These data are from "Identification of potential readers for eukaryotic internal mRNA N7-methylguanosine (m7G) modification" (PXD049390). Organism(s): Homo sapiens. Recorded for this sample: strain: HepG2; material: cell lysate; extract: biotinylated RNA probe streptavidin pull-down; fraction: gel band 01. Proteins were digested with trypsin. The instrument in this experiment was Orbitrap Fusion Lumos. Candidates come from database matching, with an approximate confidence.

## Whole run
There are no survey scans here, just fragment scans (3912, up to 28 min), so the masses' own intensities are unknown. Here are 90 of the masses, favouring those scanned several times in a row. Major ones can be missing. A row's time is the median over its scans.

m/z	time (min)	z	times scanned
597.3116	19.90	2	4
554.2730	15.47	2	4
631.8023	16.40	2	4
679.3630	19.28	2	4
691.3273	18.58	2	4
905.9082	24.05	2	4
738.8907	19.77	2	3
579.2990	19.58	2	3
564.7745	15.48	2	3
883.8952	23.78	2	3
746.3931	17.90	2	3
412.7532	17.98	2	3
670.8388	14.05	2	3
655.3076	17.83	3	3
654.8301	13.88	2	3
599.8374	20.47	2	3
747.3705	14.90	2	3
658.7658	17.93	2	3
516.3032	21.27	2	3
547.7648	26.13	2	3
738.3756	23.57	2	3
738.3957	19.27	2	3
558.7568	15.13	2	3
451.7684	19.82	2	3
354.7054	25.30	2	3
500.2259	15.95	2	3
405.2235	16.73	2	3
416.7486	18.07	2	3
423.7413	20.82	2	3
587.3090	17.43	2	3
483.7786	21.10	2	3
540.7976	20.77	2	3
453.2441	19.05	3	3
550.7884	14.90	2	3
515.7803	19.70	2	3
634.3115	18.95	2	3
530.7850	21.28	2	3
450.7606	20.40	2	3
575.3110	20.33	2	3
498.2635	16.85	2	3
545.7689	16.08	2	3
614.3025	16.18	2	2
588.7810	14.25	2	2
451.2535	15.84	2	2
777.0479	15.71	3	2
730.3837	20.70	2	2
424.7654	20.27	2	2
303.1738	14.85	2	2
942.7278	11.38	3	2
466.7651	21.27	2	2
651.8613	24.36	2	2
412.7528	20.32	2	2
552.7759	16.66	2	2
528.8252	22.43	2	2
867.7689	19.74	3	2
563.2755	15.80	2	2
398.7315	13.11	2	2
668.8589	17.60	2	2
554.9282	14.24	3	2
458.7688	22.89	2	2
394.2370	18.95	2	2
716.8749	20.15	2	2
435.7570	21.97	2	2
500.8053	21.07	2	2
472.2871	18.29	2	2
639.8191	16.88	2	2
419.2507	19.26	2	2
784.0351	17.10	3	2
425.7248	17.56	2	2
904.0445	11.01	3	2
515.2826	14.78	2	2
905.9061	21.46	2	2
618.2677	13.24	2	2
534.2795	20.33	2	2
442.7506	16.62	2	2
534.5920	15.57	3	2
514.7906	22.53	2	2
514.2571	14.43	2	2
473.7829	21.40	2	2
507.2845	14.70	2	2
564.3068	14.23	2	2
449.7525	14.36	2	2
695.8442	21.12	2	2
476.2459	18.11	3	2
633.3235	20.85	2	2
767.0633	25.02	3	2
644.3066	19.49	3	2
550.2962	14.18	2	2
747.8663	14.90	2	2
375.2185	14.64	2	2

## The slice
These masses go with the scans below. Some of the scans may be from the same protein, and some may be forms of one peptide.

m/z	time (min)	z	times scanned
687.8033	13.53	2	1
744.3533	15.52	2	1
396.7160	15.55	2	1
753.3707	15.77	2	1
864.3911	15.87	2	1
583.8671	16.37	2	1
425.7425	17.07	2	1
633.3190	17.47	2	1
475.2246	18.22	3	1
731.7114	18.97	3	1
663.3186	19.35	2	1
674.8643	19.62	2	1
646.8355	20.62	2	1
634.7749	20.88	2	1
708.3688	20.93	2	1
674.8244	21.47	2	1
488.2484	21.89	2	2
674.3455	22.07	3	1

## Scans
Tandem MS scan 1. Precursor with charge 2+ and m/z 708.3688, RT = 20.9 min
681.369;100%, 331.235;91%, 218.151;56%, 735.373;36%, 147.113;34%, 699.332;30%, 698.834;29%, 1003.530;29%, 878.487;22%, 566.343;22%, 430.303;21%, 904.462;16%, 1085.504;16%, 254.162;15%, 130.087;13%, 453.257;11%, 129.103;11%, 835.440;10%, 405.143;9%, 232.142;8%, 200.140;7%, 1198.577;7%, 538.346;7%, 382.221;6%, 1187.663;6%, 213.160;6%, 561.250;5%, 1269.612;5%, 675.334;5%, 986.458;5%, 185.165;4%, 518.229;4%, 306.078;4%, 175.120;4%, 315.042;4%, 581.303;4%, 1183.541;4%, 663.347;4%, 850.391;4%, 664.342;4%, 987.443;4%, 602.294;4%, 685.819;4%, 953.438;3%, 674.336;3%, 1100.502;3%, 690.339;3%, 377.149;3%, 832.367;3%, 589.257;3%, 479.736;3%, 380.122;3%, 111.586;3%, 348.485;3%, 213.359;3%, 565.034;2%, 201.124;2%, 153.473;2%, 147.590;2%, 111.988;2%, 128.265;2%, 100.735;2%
Best hit: RPGAALDPGC[+47.9847]VLAK (90%)
Source protein: Acetyl-CoA carboxylase 1 (ACACA, Q13085)
Interpreted peaks:
y(1)-H2O+	129.103
y(1)-NH3+	130.087
y(1)+	147.113
int VL-CO	185.165
y(2)-H2O+	200.140
y(2)-NH3+	201.124
int VL	213.160
y(2)+	218.151
b(2)+	254.162
int PGC[+47.9847]	306.078
y(3)+	331.235
b(4)+	382.221
int PGC[+47.9847]V	405.143
y(4)+	430.303
b(5)+	453.257
int PGC[+47.9847]VL	518.229
a(6)+	538.346
b(6)+	566.343
y(5)+	581.303
b(7)-NH3+	664.342
b(7)+	681.369
y(7)+	735.373
b(9)+	835.440
y(8)+	850.391
b(11)+	1085.504

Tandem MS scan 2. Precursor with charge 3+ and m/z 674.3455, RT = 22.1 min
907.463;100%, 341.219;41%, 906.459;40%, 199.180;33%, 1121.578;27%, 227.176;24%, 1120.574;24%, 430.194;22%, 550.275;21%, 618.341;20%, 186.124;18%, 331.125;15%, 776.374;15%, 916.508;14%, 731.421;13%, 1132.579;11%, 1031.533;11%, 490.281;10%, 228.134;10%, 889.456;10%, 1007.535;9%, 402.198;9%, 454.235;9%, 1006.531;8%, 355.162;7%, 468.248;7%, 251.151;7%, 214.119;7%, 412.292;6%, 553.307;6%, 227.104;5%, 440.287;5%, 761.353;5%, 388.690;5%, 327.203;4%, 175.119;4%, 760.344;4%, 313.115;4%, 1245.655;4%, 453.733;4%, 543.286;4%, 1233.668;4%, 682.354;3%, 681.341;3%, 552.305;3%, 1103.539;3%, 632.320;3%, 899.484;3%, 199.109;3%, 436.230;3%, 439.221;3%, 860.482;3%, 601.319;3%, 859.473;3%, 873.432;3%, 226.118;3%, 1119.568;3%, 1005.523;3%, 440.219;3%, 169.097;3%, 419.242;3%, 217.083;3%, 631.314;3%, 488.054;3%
Best hit: IHNANPELTDGQIQAMLR (99%)
Source protein: Acetyl-CoA carboxylase 1 (ACACA, Q13085)
Interpreted peaks:
y(1)+	175.119
b(2)+	251.151
b(7)++	388.690
y(3)+	419.242
b(4)+	436.230
y(4)+	490.281
b(5)+	550.275
y(5)-NH3+	601.319
y(5)+	618.341
y(6)+	731.421
b(7)+	776.374
y(7)+	859.473
y(7)+ isotope	860.482
b(8)+	889.456
y(8)-NH3+	899.484
y(8)+	916.508
y(9)+	1031.533
y(10)+	1132.579
y(11)+	1245.655
Another precursor seems to contribute: ILNVPQELYEK, charge 2, m/z 673.37; its peaks: b(2)+ 227.176, b(3)+ 341.219, y(3)+ 439.221, b(4)+ 440.287, y(4)+ 552.305, y(5)+ 681.341, y(7)+ 906.459, y(8)+ 1005.523, y(9)+ 1119.568

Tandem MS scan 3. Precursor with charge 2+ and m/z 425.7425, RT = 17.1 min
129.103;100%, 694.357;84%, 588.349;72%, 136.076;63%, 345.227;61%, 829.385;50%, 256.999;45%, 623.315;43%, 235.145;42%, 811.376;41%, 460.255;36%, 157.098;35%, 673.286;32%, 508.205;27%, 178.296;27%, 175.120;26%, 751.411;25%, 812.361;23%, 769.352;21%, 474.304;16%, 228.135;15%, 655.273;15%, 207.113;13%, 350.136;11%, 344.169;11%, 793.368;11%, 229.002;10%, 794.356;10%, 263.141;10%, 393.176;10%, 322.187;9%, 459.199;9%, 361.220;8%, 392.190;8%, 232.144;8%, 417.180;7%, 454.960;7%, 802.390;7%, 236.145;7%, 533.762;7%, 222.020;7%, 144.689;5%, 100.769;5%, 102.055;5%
Best hit: VYNLVSR (98%)
Source protein: Zinc finger protein 106 (ZNF106, Q9H2Y7)
Interpreted peaks:
immonium Y	136.076
y(1)+	175.120
a(2)+	235.145
b(2)+	263.141
y(3)+	361.220
y(4)+	474.304
y(5)+	588.349
y(6)+	751.411
Another precursor seems to contribute: GVAYDLGR, charge 2, m/z 425.72; its peaks: b(2)+ 157.098, b(3)+ 228.135, y(3)+ 345.227, y(4)+ 460.255, y(5)+ 623.315, y(6)+ 694.357

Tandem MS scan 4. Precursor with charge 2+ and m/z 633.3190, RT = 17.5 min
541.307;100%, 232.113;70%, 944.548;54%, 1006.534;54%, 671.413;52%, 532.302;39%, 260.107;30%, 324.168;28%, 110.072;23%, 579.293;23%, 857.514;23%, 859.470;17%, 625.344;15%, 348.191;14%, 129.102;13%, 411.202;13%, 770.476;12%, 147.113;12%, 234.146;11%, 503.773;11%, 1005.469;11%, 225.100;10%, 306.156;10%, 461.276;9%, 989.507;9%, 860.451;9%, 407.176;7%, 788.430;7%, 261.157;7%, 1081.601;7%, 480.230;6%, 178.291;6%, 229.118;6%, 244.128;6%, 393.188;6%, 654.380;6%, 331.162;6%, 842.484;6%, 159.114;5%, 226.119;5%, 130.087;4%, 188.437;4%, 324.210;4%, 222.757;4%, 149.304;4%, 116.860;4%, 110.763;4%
Best hit: C[+57.0215]VFALREENK (99%)
Source protein: Acetyl-CoA carboxylase 1 (ACACA, Q13085)
Interpreted peaks:
y(1)-H2O+	129.102
y(1)-NH3+	130.087
y(1)+	147.113
a(2)+	232.113
y(2)-NH3+	244.128
b(2)+	260.107
y(2)+	261.157
b(3)+	407.176
y(8)++	503.773
y(6)+	788.430
y(7)+	859.470
y(8)-NH3+	989.507
y(8)+	1006.534

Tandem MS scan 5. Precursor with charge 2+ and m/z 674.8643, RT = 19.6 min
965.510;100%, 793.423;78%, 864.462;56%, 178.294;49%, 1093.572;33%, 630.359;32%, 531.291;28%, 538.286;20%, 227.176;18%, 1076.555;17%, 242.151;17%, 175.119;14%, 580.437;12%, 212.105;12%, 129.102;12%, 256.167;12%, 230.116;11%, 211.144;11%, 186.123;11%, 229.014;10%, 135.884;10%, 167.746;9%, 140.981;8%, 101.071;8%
Best hit: AALQTAYVEVQR (99%)
Source protein: Zinc finger protein 106 (ZNF106, Q9H2Y7)
Interpreted peaks:
immonium Q	101.071
y(1)+	175.119
int QT-H2O	212.105
int QT	230.116
int LQ	242.151
b(3)+	256.167
y(4)+	531.291
y(9)-H2O++	538.286
y(5)+	630.359
y(6)+	793.423
y(7)+	864.462
y(8)+	965.510
y(9)+	1093.572

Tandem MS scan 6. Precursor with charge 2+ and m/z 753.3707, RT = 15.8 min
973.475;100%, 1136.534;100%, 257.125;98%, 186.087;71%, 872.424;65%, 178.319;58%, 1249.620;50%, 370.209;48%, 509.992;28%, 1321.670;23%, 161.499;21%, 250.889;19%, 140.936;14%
Best hit: NAALYTGSSDHTIR (90%)
Source protein: Zinc finger protein 106 (ZNF106, Q9H2Y7)
Interpreted peaks:
b(2)+	186.087
b(3)+	257.125
b(4)+	370.209
y(8)+	872.424
y(9)+	973.475
y(10)+	1136.534
y(11)+	1249.620

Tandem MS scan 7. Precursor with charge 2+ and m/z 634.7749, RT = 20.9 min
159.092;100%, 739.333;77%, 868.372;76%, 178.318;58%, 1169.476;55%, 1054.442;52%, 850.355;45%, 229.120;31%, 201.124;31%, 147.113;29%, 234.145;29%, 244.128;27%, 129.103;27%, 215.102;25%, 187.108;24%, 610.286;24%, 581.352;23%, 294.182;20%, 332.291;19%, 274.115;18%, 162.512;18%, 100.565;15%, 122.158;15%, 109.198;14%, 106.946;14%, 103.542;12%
Best hit: VDWQ[+0.9840]ENDFSK (99%)
Source protein: Acetyl-CoA carboxylase 1 (ACACA, Q13085)
Interpreted peaks:
y(1)-H2O+	129.103
y(1)+	147.113
immonium W	159.092
a(2)+	187.108
b(2)+	215.102
y(2)+	234.145
y(5)+	610.286
y(6)+	739.333
y(7)-H2O+	850.355
y(7)+	868.372
y(8)+	1054.442
y(9)+	1169.476

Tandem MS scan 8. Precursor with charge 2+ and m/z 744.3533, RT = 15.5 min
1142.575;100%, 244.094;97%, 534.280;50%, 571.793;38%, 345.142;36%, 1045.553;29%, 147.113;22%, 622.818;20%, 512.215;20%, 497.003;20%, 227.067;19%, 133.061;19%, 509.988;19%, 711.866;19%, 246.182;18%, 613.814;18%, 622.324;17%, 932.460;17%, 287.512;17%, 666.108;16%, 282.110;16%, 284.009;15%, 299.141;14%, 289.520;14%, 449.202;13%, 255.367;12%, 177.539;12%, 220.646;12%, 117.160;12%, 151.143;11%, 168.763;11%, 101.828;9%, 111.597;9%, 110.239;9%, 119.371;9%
Best hit: unknown

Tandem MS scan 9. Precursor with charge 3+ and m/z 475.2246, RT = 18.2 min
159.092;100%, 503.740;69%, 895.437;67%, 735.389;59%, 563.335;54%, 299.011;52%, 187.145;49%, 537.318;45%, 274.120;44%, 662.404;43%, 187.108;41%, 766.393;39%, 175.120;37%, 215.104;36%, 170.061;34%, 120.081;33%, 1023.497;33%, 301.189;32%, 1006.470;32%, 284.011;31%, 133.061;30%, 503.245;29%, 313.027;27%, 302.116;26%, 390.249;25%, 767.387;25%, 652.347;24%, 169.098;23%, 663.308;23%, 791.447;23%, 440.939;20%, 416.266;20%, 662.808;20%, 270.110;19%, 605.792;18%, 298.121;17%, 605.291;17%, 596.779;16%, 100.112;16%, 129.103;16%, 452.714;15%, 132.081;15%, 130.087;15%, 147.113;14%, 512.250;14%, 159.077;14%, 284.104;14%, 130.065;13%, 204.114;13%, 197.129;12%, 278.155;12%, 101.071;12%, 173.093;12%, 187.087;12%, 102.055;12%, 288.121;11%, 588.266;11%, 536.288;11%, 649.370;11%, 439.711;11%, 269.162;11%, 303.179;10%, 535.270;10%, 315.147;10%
Best hit: VDWQENDFSKR (99%)
Source protein: Acetyl-CoA carboxylase 1 (ACACA, Q13085)
Interpreted peaks:
immonium Q	101.071
immonium E	102.055
immonium F	120.081
immonium W	159.092
y(1)+	175.120
a(2)+	187.108
b(2)+	215.104
y(4)++	269.162
int DW-CO	274.120
int DW	302.116
int WQ	315.147
y(3)+	390.249
y(7)-NH3++	439.711
y(8)-H2O++	503.245
y(8)-NH3++	503.740
y(8)++	512.250
y(4)+	537.318
y(9)-NH3++	596.779
y(9)++	605.291
y(9)++ isotope	605.792
y(5)+	652.347
y(10)++	662.808
y(10)++ isotope	663.308
y(6)+	766.393
y(7)+	895.437
y(8)-NH3+	1006.470
y(8)+	1023.497

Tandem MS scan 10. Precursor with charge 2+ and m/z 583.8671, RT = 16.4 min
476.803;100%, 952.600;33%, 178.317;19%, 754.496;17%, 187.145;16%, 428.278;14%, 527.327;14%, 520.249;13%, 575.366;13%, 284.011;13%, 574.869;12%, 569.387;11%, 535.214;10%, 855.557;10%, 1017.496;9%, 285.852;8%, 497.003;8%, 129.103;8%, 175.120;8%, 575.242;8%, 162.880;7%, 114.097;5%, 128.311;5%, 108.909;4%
Best hit: LTPTGKAIPIR (99%)
Source protein: Acetyl-CoA carboxylase 1 (ACACA, Q13085)
Interpreted peaks:
y(1)+	175.120
a(2)+	187.145
y(8)++	428.278
y(9)++	476.803
y(10)++	527.327
y(5)+	569.387
p-H2O++	574.869
p-NH3++	575.366
y(7)+	754.496
y(8)+	855.557
y(9)+	952.600

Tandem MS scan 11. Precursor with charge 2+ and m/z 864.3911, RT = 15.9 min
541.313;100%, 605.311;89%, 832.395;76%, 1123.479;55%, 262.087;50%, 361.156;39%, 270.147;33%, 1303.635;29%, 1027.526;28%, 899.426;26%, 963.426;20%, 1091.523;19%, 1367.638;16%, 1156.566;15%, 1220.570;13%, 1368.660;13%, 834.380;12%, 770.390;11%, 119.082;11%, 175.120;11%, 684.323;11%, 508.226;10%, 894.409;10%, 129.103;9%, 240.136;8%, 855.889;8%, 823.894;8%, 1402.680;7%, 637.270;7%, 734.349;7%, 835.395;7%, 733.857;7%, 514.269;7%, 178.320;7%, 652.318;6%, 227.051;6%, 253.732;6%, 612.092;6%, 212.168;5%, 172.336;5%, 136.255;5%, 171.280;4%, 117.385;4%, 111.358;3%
Best hit: TC[+57.0215]VFEKENDPSVM[+15.9949]R (99%)
Source protein: Acetyl-CoA carboxylase 1 (ACACA, Q13085)
Interpreted peaks:
y(1)+	175.120
b(2)+	262.087
b(3)+	361.156
b(4)+	508.226
y(5)-CH4SO+	541.313
y(5)+	605.311
b(5)+	637.270
y(11)-CH4SO++	652.318
y(11)++	684.323
y(12)++	733.857
p-CH4SO++	832.395
y(7)+	834.380
p-NH3++	855.889
b(7)+	894.409
y(8)-CH4SO+	899.426
y(8)+	963.426
y(9)-CH4SO+	1027.526
y(9)+	1091.523
b(9)+	1123.479
y(10)-CH4SO+	1156.566
y(10)+	1220.570
y(11)-CH4SO+	1303.635
y(11)+	1367.638

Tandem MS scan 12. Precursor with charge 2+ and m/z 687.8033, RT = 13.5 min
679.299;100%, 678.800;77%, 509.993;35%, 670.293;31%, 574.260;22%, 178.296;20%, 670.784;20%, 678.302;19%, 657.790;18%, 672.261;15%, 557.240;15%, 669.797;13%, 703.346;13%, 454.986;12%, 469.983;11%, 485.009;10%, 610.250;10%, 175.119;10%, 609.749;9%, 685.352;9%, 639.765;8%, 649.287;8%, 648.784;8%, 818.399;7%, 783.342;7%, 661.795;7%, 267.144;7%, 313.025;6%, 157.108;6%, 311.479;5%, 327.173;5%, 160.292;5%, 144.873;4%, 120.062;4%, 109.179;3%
Best hit: not identified

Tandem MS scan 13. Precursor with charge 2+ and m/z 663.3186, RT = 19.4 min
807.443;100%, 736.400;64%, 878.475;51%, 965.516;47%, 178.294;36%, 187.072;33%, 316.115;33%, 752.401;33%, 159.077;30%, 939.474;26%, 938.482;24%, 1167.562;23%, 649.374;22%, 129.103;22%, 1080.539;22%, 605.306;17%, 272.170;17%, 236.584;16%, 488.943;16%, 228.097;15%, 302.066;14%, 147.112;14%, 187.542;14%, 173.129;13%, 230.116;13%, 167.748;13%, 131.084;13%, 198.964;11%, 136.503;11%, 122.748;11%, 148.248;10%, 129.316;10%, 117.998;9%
Best hit: ASSDSAASFEVVR (99%)
Source protein: Zinc finger protein 106 (ZNF106, Q9H2Y7)
Interpreted peaks:
a(2)+	131.084
b(2)+	159.077
b(3)-H2O+	228.097
int SAA	230.116
y(5)+	649.374
y(6)+	736.400
y(7)+	807.443
y(8)+	878.475
y(9)+	965.516
y(10)+	1080.539
y(11)+	1167.562

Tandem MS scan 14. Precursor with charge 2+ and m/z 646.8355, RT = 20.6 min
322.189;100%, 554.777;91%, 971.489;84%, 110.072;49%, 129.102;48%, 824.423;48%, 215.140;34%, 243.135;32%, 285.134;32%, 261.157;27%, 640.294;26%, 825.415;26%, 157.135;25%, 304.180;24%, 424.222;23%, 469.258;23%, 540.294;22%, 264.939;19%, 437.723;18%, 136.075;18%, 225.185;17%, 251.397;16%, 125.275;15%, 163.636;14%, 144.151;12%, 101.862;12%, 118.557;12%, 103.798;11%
Best hit: ALHFAISEYNK (99%)
Source protein: Cystatin-S (CST4, P01036) (or a close relative)
Interpreted peaks:
immonium H	110.072
y(1)-H2O+	129.102
immonium Y	136.075
a(2)+	157.135
y(2)+	261.157
int HF	285.134
b(3)-H2O+	304.180
b(3)+	322.189
y(3)+	424.222
b(4)+	469.258
b(5)+	540.294
y(9)++	554.777
y(5)+	640.294
y(7)+	824.423
y(8)+	971.489

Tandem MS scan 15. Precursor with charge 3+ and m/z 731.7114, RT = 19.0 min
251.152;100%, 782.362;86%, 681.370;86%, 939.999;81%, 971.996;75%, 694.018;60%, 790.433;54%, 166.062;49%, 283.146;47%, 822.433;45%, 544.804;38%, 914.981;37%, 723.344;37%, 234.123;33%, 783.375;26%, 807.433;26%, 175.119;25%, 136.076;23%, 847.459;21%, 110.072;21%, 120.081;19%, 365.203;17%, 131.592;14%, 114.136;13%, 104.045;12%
Relative to scan 2, this peptide measures about 172.10 Da heavier. The peaks in common include that scan's b(2)+ and y(1)+. Shifted by that mass: scan 2's y(5)+ to 790.433 (y(6)+ here).
Best hit: IHNANPELTDGQIQAM[+15.9949]LRR (90%)
Source protein: Acetyl-CoA carboxylase 1 (ACACA, Q13085)
Interpreted peaks:
immonium H	110.072
y(1)+	175.119
b(2)+	251.152
y(9)++	544.804
y(18)+++	694.018
y(6)+	790.433
y(14)++	822.433
y(16)++	914.981
y(17)-CH4SO++	939.999
y(17)++	971.996

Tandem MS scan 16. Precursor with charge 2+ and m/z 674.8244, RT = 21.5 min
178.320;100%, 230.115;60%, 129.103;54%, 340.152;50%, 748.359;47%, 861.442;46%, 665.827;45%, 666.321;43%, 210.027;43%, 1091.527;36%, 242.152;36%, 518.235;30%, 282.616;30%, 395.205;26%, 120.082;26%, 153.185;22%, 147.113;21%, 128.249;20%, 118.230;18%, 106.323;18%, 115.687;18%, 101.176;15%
Best hit: no confident match

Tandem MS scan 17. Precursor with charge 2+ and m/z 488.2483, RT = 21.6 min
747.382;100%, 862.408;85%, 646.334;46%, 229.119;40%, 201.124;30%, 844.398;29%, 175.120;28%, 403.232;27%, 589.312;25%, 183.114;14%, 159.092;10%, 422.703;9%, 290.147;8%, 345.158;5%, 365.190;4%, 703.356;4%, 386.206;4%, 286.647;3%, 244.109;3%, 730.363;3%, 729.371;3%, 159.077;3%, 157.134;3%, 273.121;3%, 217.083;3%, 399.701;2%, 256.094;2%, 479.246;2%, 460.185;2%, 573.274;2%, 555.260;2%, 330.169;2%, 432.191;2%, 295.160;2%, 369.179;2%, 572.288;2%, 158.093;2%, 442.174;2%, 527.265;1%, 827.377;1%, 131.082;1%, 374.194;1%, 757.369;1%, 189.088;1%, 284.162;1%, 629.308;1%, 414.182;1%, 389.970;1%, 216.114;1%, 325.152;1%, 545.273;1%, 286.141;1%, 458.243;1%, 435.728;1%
Best hit: IDTGWLDR (99%)
Source protein: Acetyl-CoA carboxylase 1 (ACACA, Q13085)
Interpreted peaks:
int TG-CO	131.082
y(1)-NH3+	158.093
int TG	159.077
immonium W	159.092
y(1)+	175.120
int DT-CO	189.088
a(2)+	201.124
int GW-CO	216.114
int DT	217.083
b(2)+	229.119
int GW	244.109
y(2)-NH3+	273.121
y(4)-NH3++	286.647
y(2)+	290.147
y(4)++	295.160
b(3)+	330.169
int TGW	345.158
y(6)-H2O++	365.190
b(4)-H2O+	369.179
y(6)++	374.194
y(3)-NH3+	386.206
y(3)+	403.232
y(7)-H2O++	422.703
int TGWL	458.243
int DTGW	460.185
p-H2O++	479.246
a(5)+	545.273
b(5)-H2O+	555.260
y(4)-NH3+	572.288
b(5)+	573.274
y(4)+	589.312
y(5)-NH3+	629.308
y(5)+	646.334
y(6)-H2O+	729.371
y(6)-NH3+	730.363
y(6)+	747.382
y(7)-H2O+	844.398
y(7)+	862.408

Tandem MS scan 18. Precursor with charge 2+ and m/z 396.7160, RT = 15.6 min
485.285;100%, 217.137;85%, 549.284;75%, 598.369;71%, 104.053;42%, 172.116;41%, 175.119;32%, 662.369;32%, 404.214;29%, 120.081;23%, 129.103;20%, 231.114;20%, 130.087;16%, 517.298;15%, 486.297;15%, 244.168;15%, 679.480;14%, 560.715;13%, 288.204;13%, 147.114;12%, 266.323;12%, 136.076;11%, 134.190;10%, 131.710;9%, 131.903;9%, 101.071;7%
Best hit: no peptide assigned

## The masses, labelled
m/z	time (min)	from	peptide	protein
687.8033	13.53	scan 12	unlabelled	-
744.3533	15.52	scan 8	unlabelled	-
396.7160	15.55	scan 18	unlabelled	-
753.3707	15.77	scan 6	NAALYTGSSDHTIR	ZNF106
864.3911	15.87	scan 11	TC[+57.0215]VFEKENDPSVM[+15.9949]R	ACACA
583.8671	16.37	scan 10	LTPTGKAIPIR	ACACA
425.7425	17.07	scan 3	VYNLVSR	ZNF106
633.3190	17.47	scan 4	C[+57.0215]VFALREENK	ACACA
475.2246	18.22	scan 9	VDWQENDFSKR	ACACA
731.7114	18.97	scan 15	IHNANPELTDGQIQAM[+15.9949]LRR	ACACA
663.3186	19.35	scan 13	ASSDSAASFEVVR	ZNF106
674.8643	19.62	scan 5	AALQTAYVEVQR	ZNF106
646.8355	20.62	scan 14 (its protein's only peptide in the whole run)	ALHFAISEYNK	CST4 (or a close relative) (rests on one peptide)
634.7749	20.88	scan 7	VDWQ[+0.9840]ENDFSK	ACACA
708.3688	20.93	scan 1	RPGAALDPGC[+47.9847]VLAK	ACACA
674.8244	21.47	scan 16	unlabelled	-
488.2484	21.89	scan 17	IDTGWLDR	ACACA
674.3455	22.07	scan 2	IHNANPELTDGQIQAMLR	ACACA

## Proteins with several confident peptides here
- Scans 1, 2, 4, 7, 9, 10, 11, 15 and 17: 9 peptides of Acetyl-CoA carboxylase 1 (ACACA, Q13085). These scans cover residues 267-277, 608-615, 742-755, 804-817, 1009-1018, 1519-1529 and 2232-2250 of its 2346 residues.
- Scans 3, 5, 6 and 13: 4 peptides of Zinc finger protein 106 (ZNF106, Q9H2Y7). These scans cover residues 418-430, 1079-1090, 1555-1561 and 1586-1599 of its 1883 residues.